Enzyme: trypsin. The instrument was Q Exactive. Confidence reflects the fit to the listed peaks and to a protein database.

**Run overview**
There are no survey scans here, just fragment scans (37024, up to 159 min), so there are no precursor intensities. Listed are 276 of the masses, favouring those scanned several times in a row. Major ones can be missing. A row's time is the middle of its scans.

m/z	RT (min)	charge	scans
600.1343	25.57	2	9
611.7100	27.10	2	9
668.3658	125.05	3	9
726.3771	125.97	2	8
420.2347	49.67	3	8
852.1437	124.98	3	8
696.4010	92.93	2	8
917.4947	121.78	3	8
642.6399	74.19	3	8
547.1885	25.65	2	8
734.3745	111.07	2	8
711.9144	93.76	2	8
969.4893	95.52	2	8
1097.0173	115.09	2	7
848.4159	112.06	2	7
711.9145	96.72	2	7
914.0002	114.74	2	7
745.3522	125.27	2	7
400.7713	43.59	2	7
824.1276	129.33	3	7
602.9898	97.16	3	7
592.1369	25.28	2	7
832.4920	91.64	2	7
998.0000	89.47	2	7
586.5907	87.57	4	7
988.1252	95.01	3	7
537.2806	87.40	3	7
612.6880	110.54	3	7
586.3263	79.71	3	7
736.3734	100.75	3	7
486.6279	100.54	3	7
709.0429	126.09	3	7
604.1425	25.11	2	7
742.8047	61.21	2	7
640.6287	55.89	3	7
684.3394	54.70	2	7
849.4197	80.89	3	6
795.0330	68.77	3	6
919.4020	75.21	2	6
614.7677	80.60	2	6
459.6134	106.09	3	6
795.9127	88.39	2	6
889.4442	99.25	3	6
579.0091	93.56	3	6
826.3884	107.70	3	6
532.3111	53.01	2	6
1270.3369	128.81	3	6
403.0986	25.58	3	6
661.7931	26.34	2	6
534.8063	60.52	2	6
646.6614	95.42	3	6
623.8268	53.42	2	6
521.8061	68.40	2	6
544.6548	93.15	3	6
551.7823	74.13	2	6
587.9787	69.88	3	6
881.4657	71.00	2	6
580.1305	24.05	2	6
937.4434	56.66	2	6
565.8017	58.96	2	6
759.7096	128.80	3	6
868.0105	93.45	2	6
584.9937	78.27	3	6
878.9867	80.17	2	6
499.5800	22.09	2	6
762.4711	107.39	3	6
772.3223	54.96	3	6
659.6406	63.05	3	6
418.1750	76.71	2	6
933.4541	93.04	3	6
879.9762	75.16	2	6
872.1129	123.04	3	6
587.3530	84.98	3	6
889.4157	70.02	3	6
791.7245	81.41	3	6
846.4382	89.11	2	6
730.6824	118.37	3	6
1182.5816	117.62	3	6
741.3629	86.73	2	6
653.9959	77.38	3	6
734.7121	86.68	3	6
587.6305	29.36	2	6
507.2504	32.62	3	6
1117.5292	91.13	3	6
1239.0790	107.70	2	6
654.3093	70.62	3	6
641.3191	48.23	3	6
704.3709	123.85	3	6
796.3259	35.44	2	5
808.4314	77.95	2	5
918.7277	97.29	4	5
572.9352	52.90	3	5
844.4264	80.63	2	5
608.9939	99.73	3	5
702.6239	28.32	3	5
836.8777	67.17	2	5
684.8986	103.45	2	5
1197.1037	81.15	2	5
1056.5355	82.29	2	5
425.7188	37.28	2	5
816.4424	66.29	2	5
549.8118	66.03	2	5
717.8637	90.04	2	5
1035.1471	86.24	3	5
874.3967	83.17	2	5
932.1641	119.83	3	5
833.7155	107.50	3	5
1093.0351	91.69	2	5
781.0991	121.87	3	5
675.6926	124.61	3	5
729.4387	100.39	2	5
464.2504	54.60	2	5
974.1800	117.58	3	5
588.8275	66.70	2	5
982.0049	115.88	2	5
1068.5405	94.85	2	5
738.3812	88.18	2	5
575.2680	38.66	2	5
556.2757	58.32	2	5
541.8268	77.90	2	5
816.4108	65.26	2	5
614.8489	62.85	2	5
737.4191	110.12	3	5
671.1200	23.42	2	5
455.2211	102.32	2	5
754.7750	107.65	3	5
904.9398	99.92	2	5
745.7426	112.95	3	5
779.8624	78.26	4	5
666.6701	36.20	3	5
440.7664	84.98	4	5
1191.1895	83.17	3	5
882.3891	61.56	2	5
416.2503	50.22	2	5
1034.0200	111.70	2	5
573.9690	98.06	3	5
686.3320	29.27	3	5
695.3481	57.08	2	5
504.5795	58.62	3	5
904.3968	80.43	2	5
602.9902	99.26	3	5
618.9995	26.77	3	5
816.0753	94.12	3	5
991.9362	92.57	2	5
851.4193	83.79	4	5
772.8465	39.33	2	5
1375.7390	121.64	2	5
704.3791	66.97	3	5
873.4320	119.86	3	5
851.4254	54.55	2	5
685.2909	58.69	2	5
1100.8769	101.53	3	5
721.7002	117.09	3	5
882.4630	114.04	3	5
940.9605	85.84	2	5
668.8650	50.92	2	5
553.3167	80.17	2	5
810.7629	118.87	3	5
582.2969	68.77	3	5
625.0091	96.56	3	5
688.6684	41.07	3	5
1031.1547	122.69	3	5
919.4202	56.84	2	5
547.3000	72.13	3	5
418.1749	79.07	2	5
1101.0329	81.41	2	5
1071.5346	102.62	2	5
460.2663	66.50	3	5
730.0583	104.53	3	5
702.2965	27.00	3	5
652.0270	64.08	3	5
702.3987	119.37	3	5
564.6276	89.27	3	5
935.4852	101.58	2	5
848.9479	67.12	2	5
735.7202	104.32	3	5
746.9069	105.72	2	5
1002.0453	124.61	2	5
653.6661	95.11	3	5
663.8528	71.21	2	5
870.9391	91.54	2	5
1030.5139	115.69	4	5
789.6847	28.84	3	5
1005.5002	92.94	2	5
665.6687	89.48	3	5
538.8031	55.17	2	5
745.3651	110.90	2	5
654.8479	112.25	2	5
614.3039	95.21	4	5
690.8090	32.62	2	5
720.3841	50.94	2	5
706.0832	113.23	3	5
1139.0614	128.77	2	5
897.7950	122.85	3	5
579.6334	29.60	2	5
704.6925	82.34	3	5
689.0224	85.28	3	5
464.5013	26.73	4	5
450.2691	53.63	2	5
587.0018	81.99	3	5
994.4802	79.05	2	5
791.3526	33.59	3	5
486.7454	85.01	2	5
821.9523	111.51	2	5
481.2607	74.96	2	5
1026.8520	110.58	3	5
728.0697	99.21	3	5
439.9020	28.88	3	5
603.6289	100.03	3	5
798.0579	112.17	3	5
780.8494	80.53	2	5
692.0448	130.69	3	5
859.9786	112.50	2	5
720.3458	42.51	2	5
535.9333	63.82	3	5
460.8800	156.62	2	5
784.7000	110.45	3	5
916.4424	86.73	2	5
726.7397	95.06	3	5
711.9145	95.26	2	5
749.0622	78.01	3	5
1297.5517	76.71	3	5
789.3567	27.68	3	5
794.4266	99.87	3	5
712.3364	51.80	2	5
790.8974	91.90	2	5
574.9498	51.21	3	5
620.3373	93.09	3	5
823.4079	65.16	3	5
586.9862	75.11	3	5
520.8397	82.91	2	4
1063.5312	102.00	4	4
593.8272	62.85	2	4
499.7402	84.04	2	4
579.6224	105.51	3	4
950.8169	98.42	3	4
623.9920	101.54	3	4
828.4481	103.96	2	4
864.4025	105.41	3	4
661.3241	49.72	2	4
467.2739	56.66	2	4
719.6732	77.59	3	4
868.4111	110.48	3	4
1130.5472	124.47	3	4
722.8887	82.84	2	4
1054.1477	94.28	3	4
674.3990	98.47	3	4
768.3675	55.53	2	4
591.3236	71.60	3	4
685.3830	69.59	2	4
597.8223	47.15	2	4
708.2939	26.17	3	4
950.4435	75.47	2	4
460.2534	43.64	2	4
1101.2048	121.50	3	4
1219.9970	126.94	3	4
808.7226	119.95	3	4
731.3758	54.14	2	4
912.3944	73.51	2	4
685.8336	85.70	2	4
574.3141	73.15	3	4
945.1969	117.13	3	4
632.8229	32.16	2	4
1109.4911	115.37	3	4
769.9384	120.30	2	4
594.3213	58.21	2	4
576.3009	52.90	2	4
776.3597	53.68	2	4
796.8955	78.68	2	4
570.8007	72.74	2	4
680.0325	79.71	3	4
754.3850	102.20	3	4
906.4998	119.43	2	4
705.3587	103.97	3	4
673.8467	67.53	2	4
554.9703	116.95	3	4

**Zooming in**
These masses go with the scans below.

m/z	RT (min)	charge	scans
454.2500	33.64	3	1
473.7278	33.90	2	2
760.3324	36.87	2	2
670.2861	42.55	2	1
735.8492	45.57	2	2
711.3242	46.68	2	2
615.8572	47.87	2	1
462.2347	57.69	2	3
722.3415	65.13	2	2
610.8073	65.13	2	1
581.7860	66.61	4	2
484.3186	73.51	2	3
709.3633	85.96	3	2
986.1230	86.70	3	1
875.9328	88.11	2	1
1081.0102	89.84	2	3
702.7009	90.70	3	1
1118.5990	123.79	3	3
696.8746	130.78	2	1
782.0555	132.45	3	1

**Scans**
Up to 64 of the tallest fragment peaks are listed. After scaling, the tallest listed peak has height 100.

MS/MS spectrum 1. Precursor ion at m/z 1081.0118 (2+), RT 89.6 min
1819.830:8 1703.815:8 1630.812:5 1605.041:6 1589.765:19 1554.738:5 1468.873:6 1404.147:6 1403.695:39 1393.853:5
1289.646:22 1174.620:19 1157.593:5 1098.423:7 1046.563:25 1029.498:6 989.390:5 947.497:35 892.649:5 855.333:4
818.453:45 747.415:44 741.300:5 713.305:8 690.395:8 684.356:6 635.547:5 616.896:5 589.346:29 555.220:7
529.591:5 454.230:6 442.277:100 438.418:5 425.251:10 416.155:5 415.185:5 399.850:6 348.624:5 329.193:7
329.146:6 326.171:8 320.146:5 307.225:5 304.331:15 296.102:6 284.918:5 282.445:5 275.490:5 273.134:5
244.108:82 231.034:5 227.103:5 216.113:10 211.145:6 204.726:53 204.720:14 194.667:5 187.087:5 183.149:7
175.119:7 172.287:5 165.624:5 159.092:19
Candidate peptides:
  GWVDNWNDQVEAGTFPGRI, firm, 99%
Explained peaks:
442.277	y4
244.108	b2
818.453	y8
747.415	y7
1403.695	y13
947.497	y9
589.346	y5
1046.563	y10
1289.646	y12
1589.765	y14
1174.620	y11
159.092	imm W
216.113	a2
425.251	y4-17
690.395	y6
1703.815	y15
555.220	b5-17
1098.423	b9-17
329.146	internal VDN
1157.593	y11-17
416.155	internal DNW
741.300	b6-17

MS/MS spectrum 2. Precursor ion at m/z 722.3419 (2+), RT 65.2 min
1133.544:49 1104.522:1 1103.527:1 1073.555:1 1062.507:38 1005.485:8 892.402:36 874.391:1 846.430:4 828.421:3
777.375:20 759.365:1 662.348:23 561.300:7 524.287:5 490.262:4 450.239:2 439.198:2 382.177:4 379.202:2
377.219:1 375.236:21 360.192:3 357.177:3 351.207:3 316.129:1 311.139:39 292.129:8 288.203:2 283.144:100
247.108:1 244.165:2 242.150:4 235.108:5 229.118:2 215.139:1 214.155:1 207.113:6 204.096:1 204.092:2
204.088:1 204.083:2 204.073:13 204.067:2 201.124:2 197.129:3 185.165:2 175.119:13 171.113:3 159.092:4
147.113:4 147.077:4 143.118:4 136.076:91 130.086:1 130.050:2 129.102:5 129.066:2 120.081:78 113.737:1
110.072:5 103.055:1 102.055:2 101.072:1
Candidate peptides:
  FYAGLDDTADSLR, firm, 99%
Explained peaks:
283.144	a2
136.076	imm Y
120.081	imm F
1133.544	y11
311.139	b2
1062.507	y10
892.402	y8
662.348	y6
375.236	y3
777.375	y7
175.119	y1
292.129	internal YAG
1005.485	y9
561.300	y5
207.113	internal YA-28
235.108	internal YA
143.118	internal GL-28
382.177	b3
242.150	internal AGL
490.262	y4
171.113	internal GL
357.177	internal AGLD
288.203	y2
439.198	b4
201.124	internal SL
229.118	internal LD
129.066	internal AG
759.365	y7-18
101.072	internal AG-28
874.391	y8-18

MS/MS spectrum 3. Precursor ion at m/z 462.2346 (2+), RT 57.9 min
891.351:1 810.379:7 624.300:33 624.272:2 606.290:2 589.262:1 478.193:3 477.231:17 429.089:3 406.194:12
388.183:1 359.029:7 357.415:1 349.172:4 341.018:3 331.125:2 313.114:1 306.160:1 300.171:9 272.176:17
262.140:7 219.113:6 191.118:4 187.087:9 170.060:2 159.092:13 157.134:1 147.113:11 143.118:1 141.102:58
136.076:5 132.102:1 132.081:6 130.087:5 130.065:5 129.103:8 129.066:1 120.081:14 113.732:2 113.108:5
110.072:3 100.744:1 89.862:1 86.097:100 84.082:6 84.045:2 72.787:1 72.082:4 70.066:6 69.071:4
Candidate peptides:
  IWFAGSDK, firm, 99%
Explained peaks:
86.097	imm L/I
624.300	y6
477.231	y5
272.176	a2
120.081	imm F
159.092	imm W
406.194	y4
147.113	y1
300.171	b2
129.103	y1-18
810.379	y7
262.140	y2
84.082	imm K-17
219.113	internal FA
130.087	y1-17
349.172	y3
191.118	internal FA-28
606.290	y6-18
331.125	internal AGSD
129.066	internal AG
388.183	y4-18

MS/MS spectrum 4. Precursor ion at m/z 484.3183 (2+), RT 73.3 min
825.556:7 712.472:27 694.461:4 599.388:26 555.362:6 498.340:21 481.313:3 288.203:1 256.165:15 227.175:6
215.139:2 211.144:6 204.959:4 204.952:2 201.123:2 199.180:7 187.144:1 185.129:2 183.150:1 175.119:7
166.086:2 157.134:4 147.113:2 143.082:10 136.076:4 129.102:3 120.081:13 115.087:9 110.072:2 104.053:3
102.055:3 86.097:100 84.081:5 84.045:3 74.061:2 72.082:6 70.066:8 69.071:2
Candidate peptides:
  AAILTPLLR, firm, 99%
Explained peaks:
86.097	imm L/I
712.472	y6
599.388	y5
498.340	y4
256.165	b3
143.082	b2
115.087	a2
70.066	imm P
199.180	internal IL-28
175.119	y1
825.556	y7
211.144	internal PL
227.175	internal IL
157.134	internal AI-28
694.461	y6-18
481.313	y4-17
215.139	internal LT
74.061	imm T
185.129	internal AI
288.203	y2
187.144	internal LT-28
183.150	internal PL-28

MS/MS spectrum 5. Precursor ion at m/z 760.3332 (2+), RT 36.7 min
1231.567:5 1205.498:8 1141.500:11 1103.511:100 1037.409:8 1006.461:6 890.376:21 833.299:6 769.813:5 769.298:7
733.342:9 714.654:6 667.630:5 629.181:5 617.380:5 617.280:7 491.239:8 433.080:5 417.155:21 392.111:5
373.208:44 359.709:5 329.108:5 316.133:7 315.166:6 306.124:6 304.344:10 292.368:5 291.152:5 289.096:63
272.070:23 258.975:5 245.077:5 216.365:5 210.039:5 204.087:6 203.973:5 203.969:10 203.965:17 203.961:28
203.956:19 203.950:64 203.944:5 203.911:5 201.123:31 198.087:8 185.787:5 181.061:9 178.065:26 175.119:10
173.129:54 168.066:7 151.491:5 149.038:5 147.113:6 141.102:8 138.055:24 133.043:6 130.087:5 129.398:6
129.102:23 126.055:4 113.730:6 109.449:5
Candidate peptides:
  SLNPAM[+15.9949]GTDEDPEK, firm, 99%
Explained peaks:
173.129	a2
373.208	y3
201.123	b2
129.102	y1-18
890.376	y8
1141.500	y11-64
1205.498	y11
1037.409	y9
316.133	internal PAM[+15.9949]
617.280	y5
315.166	b3
147.113	y1
130.087	y1-17

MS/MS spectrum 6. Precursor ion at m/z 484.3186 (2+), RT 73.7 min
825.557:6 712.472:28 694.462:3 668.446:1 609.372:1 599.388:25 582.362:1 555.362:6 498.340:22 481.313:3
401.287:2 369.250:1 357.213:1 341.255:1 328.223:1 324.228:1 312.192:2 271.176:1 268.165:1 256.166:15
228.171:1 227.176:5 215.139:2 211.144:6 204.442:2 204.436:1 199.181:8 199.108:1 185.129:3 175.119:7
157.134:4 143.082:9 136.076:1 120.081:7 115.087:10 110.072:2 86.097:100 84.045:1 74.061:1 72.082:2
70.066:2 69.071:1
Same precursor as scan 4 and at about the same time. The peaks in common include scan 4's b2, b3, y1, y4, y5, y6 and y7.
Candidate peptides:
  AAILTPLLR, firm, 99%
Explained peaks:
86.097	imm L/I
712.472	y6
599.388	y5
498.340	y4
256.166	b3
115.087	a2
143.082	b2
199.181	internal IL-28
175.119	y1
211.144	internal PL
825.557	y7
227.176	internal IL
157.134	internal AI-28
694.462	y6-18
481.313	y4-17
185.129	internal AI
215.139	internal LT
70.066	imm P
401.287	y3
312.192	internal LTP
271.176	y2-17
74.061	imm T
228.171	a3
328.223	internal ILT
582.362	y5-17
324.228	internal PLL
341.255	a4
369.250	b4
199.108	internal TP

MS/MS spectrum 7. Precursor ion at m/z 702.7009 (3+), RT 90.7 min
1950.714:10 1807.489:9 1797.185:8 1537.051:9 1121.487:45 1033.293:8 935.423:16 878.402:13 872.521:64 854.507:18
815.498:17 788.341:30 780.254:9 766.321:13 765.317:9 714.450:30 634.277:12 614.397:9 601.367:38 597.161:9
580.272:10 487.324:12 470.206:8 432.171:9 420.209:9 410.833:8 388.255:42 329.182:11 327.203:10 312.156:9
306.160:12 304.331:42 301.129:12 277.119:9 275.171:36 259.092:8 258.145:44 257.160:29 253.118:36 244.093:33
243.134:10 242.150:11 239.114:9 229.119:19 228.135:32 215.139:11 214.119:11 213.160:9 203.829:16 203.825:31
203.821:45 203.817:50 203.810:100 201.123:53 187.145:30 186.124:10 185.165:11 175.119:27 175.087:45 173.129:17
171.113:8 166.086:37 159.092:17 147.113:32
Candidate peptides:
  FWYHMLGADIGTLNVIQK, firm, 99%
Explained peaks:
872.521	y8
1121.487	b9
258.145	y2-17
388.255	y3
601.367	y5
275.171	y2
244.093	internal GAD
147.113	y1
714.450	y6
257.160	y2-18
854.507	y8-18
815.498	y7
159.092	imm W
935.423	b7
878.402	b6
306.160	a2
487.324	y4
634.277	b4
242.150	internal LGA
329.182	internal TLN
327.203	internal LNV
765.317	b5
432.171	internal YHM

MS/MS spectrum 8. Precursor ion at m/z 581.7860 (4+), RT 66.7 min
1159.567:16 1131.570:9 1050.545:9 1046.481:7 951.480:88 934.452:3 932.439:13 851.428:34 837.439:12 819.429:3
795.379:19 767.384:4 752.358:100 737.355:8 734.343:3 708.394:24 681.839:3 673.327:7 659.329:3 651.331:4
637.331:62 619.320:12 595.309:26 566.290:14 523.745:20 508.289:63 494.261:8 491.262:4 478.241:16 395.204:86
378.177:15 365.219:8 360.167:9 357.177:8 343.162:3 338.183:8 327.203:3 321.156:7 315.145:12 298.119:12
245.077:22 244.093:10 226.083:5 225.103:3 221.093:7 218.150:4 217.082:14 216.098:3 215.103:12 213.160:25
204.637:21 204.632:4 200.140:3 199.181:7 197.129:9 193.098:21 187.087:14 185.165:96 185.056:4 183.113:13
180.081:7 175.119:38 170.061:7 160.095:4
Candidate peptides:
  GTYRPGYHGGIWQVDEIGYR, firm, 99%
Explained peaks:
752.358	y6
395.204	y3
508.289	y4
637.331	y5
175.119	y1
851.428	y7
245.077	internal DE
193.098	internal GY-28
523.745	b10^2
795.379	b7
478.241	b4
1159.567	b11
378.177	y3-17
217.082	internal DE-28
932.439	b8
215.103	internal VD
315.145	internal WQ
619.320	y5-18
1131.570	a11
737.355	b13^2
338.183	y2
673.327	b12^2
321.156	y2-17
1046.481	b10
221.093	internal GY
767.384	a7
491.262	y4-17
343.162	internal QVD
734.343	y6-18
659.329	y11-18^2

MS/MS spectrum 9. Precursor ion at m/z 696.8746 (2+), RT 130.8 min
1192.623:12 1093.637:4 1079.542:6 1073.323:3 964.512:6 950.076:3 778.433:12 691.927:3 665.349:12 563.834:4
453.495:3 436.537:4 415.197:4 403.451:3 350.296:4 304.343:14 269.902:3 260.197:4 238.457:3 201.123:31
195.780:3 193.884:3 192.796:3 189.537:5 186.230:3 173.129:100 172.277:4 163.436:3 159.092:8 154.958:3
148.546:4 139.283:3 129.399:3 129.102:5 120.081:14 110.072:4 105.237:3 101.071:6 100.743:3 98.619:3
Candidate peptides:
  TVLDWIEEFLK, firm, 99%
Explained peaks:
173.129	a2
201.123	b2
120.081	imm F
1192.623	y9
665.349	y5
778.433	y6
159.092	imm W
964.512	y7
1079.542	y8
129.102	y1-18
260.197	y2
415.197	internal LDW

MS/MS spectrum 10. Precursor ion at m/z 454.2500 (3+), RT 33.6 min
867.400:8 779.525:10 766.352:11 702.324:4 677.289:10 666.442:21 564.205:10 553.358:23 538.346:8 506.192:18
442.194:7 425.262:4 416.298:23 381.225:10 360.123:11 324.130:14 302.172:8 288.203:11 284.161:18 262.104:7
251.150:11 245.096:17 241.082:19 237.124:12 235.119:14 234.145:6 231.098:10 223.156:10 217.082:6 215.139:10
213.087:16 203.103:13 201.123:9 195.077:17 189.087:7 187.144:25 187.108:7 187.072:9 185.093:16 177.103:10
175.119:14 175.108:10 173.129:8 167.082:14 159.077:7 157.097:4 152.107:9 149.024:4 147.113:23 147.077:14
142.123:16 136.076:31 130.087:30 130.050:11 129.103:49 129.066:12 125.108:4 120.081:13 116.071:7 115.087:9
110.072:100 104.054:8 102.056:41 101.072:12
Candidate peptides:
  EEGEHLIHLRK, firm, 99%
Explained peaks:
110.072	imm H
129.103	y1-18
102.056	a1
130.087	y1-17
553.358	y4
416.298	y3
147.113	y1
666.442	y5
241.082	b2-18
324.130	internal GEH
779.525	y6
677.289	b6-18
564.205	b5-18
231.098	a2

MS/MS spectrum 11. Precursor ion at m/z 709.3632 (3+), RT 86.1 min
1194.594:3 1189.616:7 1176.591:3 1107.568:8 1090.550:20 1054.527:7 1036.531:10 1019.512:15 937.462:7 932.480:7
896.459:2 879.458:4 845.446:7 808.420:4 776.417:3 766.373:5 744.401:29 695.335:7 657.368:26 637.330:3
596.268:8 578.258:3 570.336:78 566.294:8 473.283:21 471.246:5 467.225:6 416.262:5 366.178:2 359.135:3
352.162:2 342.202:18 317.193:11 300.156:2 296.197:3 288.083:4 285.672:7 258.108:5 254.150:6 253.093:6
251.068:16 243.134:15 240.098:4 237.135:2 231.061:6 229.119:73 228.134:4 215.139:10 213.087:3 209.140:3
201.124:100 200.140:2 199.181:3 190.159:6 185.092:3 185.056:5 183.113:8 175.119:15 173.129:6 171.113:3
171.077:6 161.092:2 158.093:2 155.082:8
Candidate peptides: unassigned

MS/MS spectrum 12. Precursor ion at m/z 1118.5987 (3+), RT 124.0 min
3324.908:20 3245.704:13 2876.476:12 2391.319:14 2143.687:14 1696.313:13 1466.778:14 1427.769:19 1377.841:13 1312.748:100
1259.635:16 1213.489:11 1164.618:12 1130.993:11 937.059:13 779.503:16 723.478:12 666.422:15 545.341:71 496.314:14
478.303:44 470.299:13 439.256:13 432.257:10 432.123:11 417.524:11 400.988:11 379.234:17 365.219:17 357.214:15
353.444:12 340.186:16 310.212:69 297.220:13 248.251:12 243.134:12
Candidate peptides:
  EIPVISVVAIMGTTEESAVDPLTEVLN[+0.9840]IREK, tentative, 60%
Explained peaks:
1312.748	y11
545.341	y4
310.212	internal IPV
1427.769	y12
340.186	b3
357.214	internal SVVA
496.314	internal PVISV
439.256	b4
243.134	b2
432.257	y3

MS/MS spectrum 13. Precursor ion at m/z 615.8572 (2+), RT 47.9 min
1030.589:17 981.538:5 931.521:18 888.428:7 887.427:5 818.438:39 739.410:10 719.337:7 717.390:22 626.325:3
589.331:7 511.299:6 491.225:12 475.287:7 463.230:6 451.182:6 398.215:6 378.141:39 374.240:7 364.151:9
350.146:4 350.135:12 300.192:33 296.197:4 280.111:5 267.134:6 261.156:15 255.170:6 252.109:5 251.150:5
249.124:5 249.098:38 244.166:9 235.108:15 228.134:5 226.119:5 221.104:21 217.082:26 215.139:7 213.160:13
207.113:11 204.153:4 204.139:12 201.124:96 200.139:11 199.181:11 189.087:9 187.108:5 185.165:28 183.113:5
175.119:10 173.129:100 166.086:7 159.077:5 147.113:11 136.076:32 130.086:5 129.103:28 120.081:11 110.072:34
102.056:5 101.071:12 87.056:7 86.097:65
Candidate peptides:
  TVVITGANTGIGK, firm, 98%
Explained peaks:
173.129	a2
201.124	b2
86.097	imm L/I
818.438	y9
300.192	b3
185.165	internal VI-28
129.103	y1-18
717.390	y8
931.521	y10
1030.589	y11
213.160	internal VI
147.113	y1
374.240	y4
215.139	internal IT
87.056	imm N
475.287	y5
589.331	y6
187.108	y2-17
159.077	internal TG
183.113	b2-18
228.134	internal GIG
130.086	y1-17

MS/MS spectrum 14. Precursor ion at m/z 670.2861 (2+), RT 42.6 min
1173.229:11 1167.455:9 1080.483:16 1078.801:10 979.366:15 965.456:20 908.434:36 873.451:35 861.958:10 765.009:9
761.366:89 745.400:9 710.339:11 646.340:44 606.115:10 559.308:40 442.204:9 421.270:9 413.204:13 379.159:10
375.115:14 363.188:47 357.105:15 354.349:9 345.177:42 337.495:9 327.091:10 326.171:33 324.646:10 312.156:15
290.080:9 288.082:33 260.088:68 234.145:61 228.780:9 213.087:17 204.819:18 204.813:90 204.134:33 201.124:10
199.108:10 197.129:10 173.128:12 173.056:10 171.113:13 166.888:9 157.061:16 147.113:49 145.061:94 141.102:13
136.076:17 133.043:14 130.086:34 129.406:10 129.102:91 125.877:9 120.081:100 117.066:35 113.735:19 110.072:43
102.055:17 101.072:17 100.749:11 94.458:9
Candidate peptides:
  SGDDGFDSPVESK, firm, 99%
Explained peaks:
120.081	imm F
145.061	b2
129.102	y1-18
761.366	y7
260.088	b3
234.145	y2
147.113	y1
363.188	y3
646.340	y6
345.177	y3-18
559.308	y5
908.434	y8
117.066	a2
130.086	y1-17
288.082	internal GDD
326.171	internal PVE
965.456	y9
102.055	imm E
1080.483	y10
357.105	b4-18
375.115	b4
413.204	internal SPVE
197.129	internal PV
173.056	internal GD

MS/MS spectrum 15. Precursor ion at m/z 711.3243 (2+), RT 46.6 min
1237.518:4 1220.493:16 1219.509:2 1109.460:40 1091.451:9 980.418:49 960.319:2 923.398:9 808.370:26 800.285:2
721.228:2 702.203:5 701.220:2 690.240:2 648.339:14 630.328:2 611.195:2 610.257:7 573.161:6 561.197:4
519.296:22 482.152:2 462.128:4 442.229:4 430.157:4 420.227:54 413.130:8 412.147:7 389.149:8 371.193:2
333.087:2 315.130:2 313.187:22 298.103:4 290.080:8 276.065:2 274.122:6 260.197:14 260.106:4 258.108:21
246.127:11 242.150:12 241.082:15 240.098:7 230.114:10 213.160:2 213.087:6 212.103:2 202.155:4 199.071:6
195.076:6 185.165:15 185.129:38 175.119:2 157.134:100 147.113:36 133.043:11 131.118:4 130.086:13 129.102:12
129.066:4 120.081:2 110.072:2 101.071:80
Candidate peptides:
  ALQEGDC[+57.0215]EVC[+57.0215]IK, firm, 99%
Explained peaks:
157.134	a2
101.071	imm Q
420.227	y3
980.418	y8
1109.460	y9
185.129	b2
147.113	y1
808.370	y6
519.296	y4
313.187	b3
258.108	internal QE
1220.493	y10-17
648.339	y5
260.197	y2
130.086	y1-17
129.102	y1-18
242.150	internal LQ
246.127	internal C[+57.0215]I-28
133.043	imm C(cam)
230.114	internal QE-28
1091.451	y9-18
923.398	y7
290.080	internal C[+57.0215]E
389.149	internal C[+57.0215]EV
610.257	y10-18^2
240.098	internal QE-18
274.122	internal C[+57.0215]I
442.229	b4
1237.518	y10
462.128	internal EGDC[+57.0215]
260.106	internal VC[+57.0215]
430.157	internal QEGD
315.130	internal QEG
371.193	internal LQE
276.065	internal DC[+57.0215]
333.087	internal GDC[+57.0215]
630.328	y5-18
1219.509	y10-18

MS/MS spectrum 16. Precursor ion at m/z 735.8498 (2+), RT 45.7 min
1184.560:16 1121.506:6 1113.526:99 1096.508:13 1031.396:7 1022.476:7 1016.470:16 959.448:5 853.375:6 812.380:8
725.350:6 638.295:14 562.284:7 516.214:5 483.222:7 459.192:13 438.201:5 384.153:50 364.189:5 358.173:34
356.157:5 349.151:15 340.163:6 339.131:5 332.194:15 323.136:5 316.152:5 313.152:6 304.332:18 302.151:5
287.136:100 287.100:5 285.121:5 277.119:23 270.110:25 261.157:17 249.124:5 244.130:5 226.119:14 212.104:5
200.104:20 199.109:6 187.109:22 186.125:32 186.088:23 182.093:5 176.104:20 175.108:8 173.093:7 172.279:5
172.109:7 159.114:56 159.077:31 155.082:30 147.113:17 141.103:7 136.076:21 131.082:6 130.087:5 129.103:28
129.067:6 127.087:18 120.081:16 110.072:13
Candidate peptides:
  TGQAPGFSYTEANK, firm, 99%
Explained peaks:
287.136	b3
1113.526	y10
358.173	b4
159.077	b2
155.082	internal PG
129.103	y1-18
270.110	b3-17
186.088	internal GQ
136.076	imm Y
200.104	internal QA
127.087	internal PG-28
261.157	y2
147.113	y1
1016.470	y9
120.081	imm F
1184.560	y11
332.194	y3
226.119	internal APG
1096.508	y10-17
812.380	y7
562.284	y5
172.109	internal QA-28
131.082	a2
725.350	y6
340.163	b4-18
130.087	y1-17
959.448	y8
302.151	internal PGF
244.130	y2-17
438.201	b5-17

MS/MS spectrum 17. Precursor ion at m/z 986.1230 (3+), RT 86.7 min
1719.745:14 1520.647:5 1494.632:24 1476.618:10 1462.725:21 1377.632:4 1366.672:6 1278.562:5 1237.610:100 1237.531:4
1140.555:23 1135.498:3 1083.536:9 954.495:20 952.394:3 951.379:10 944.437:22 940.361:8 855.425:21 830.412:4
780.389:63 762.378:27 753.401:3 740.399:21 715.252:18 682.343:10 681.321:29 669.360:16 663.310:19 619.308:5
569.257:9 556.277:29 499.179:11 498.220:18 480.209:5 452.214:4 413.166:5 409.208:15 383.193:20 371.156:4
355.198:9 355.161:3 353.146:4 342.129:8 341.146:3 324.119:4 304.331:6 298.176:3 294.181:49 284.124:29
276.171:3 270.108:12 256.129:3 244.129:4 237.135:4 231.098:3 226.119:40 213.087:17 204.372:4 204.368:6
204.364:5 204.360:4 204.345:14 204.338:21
Candidate peptides:
  ETEAIHVPDNGDTDPGAPGEVDAIFDFK, firm, 99%
Explained peaks:
1237.610	y11
780.389	b7
294.181	y2
226.119	internal PGA
556.277	y4
681.321	b6
284.124	internal PGE
762.378	b7-18
1494.632	b14
1140.555	y10
855.425	y7
1462.725	y14
740.399	y6
954.495	y8
383.193	internal PGEV
663.310	b6-18
498.220	internal PGEVD
213.087	b2-18
669.360	y5
409.208	y3
1719.745	b17
270.108	internal DPG
499.179	internal PDNGD
1476.618	b14-18
1083.536	y9
569.257	internal PGEVDA
342.129	b3-18
1278.562	b12
619.308	y11^2
413.166	b4-18
237.135	internal HV
371.156	internal TDPG
341.146	internal DPGA
231.098	b2
355.161	internal APGE
1135.498	b23-18^2
276.171	y2-18

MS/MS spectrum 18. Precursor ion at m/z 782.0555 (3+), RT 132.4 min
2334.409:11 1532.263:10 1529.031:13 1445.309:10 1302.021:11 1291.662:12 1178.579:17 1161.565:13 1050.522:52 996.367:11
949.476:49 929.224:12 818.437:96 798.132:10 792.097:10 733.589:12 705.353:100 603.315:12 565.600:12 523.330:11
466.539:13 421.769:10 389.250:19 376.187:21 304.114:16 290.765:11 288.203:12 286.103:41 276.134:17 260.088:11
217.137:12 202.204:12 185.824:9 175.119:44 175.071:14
Candidate peptides:
  SSEFGAVLDFIQTMISNDTLR, firm, 99%
Explained peaks:
705.353	y6
818.437	y7
1050.522	y9
949.476	y8
175.119	y1
286.103	b3-18
376.187	internal LDF
389.250	y3
276.134	internal FGA
1178.579	y10
304.114	b3
175.071	b2
1161.565	y10-17
1291.662	y11
288.203	y2

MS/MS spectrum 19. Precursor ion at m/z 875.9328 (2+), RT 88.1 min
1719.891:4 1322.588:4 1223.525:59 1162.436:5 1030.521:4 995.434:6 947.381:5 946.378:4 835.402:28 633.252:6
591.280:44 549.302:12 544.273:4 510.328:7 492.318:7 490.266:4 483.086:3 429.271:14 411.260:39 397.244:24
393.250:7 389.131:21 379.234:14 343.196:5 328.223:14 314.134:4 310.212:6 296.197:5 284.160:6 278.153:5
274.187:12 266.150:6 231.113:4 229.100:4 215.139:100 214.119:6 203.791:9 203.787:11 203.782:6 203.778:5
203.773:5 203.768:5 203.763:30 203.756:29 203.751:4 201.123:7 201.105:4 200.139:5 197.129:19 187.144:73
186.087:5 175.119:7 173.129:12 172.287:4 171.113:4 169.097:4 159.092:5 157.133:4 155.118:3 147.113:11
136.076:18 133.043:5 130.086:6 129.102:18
Candidate peptides:
  TLITVPMC[+57.0215]PFPTDMK, firm, 99%
Explained peaks:
215.139	b2
187.144	a2
1223.525	y10
591.280	y5
411.260	b4-18
835.402	y7
389.131	internal PMC[+57.0215]
197.129	b2-18
129.102	y1-18
429.271	b4
328.223	b3
173.129	internal TV-28
147.113	y1
510.328	b5-18
201.123	internal TV
130.086	y1-17
633.252	internal PMC[+57.0215]PF
310.212	b3-18
995.434	y8
133.043	imm C(cam)
278.153	y2
229.100	internal PM
314.134	internal PTD
1322.588	y11
201.105	internal PM-28

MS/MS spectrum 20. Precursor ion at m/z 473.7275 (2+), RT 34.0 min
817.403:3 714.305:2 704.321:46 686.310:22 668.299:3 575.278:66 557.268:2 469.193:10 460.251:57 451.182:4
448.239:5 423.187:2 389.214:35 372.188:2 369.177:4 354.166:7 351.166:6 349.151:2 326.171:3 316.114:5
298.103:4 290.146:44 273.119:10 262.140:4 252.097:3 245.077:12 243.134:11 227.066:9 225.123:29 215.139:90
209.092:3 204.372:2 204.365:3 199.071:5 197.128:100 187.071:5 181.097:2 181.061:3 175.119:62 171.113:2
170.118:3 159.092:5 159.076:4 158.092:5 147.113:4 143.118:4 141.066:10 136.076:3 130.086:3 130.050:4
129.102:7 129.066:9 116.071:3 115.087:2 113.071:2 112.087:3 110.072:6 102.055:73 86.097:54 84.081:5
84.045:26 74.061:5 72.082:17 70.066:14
Candidate peptides:
  ELEDAVDR, firm, 99%
Explained peaks:
215.139	a2
102.055	a1
575.278	y5
175.119	y1
460.251	y4
86.097	imm L/I
704.321	y6
290.146	y2
389.214	y3
225.123	b2-18
84.045	imm E-18
686.310	y6-18
72.082	imm V
245.077	internal ED
243.134	b2
469.193	b4-18
273.119	y2-17
227.066	internal ED-18
354.166	b3-18
316.114	internal EDA
187.071	internal DA
158.092	y1-17
159.076	internal DA-28
143.118	internal AV-28
298.103	internal EDA-18
112.087	imm R-17
817.403	y7
171.113	internal AV
557.268	y5-18
372.188	y3-17

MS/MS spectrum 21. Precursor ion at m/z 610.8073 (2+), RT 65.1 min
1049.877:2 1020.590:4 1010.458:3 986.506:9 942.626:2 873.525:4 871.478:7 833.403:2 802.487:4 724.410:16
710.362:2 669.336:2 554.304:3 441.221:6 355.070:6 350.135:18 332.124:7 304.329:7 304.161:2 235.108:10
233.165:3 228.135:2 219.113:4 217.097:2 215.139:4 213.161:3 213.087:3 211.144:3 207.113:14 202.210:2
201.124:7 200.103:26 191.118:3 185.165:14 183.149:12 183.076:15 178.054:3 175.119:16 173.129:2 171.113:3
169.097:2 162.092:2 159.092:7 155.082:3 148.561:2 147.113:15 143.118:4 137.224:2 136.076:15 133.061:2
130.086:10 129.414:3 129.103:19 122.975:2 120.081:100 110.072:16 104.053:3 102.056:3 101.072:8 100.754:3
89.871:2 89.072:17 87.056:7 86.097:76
Candidate peptides:
  FSDFLGLHER, firm, 99%
Explained peaks:
120.081	imm F
86.097	imm L/I
350.135	b3
110.072	imm H
724.410	y6
175.119	y1
207.113	a2
235.108	b2
986.506	y8
332.124	b3-18
871.478	y7
441.221	y3
143.118	internal LG-28
171.113	internal LG
102.056	imm E
554.304	y4
304.161	y2
217.097	b2-18

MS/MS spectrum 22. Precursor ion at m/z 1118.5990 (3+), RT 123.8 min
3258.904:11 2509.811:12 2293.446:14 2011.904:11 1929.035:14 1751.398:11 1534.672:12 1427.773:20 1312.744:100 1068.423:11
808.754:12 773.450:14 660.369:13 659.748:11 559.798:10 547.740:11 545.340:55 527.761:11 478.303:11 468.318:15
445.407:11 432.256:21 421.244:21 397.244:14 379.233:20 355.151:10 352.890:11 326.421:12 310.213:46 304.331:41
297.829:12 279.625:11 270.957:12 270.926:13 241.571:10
Candidate peptides:
  EIPVISVVAIMGTTEESAVDPLTEVLN[+0.9840]IREK, tentative, 60%
Explained peaks:
1312.744	y11
545.340	y4
310.213	internal IPV
421.244	b4-18
432.256	y3
1427.773	y12
397.244	internal PVIS
773.450	y6
660.369	y5

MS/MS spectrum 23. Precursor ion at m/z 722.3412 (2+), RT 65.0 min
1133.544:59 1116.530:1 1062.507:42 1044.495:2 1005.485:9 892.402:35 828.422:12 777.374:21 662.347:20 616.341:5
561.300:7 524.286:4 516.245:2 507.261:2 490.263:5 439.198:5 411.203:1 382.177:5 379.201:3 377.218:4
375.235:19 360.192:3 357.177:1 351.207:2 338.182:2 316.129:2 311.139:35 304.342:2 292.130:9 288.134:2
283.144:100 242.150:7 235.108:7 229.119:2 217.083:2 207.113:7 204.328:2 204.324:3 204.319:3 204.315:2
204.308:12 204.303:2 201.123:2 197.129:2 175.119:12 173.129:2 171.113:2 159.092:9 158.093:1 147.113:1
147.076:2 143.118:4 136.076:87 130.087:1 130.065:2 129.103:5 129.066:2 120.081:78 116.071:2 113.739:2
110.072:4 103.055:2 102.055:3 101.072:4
The same precursor as scan 2 and at about the same time. The peaks in common include scan 2's y4, y5, y6, y7, y8, y9, y10 and y11.
Candidate peptides:
  FYAGLDDTADSLR, firm, 99%
Explained peaks:
283.144	a2
136.076	imm Y
120.081	imm F
1133.544	y11
1062.507	y10
892.402	y8
311.139	b2
777.374	y7
662.347	y6
375.235	y3
175.119	y1
292.130	internal YAG
1005.485	y9
207.113	internal YA-28
235.108	internal YA
242.150	internal AGL
561.300	y5
382.177	b3
490.263	y4
439.198	b4
101.072	internal AG-28
143.118	internal GL-28
171.113	internal GL
201.123	internal SL
229.119	internal LD
129.066	internal AG
1044.495	y10-18
173.129	internal SL-28
217.083	internal DT
158.093	y1-17
411.203	a4
357.177	internal AGLD

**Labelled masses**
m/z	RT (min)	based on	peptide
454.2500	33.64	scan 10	EEGEHLIHLRK
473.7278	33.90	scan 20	ELEDAVDR
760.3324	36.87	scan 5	SLNPAM[+15.9949]GTDEDPEK
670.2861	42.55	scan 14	SGDDGFDSPVESK
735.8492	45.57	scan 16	TGQAPGFSYTEANK
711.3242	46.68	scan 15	ALQEGDC[+57.0215]EVC[+57.0215]IK
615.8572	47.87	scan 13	TVVITGANTGIGK
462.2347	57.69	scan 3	IWFAGSDK
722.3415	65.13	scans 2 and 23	FYAGLDDTADSLR
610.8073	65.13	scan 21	FSDFLGLHER
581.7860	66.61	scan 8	GTYRPGYHGGIWQVDEIGYR
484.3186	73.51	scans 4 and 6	AAILTPLLR
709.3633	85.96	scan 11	no label
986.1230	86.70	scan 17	ETEAIHVPDNGDTDPGAPGEVDAIFDFK
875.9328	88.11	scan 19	TLITVPMC[+57.0215]PFPTDMK
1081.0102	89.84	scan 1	GWVDNWNDQVEAGTFPGRI
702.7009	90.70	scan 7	FWYHMLGADIGTLNVIQK
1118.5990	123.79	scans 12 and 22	EIPVISVVAIMGTTEESAVDPLTEVLN[+0.9840]IREK (uncertain)
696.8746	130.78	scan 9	TVLDWIEEFLK
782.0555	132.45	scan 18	SSEFGAVLDFIQTMISNDTLR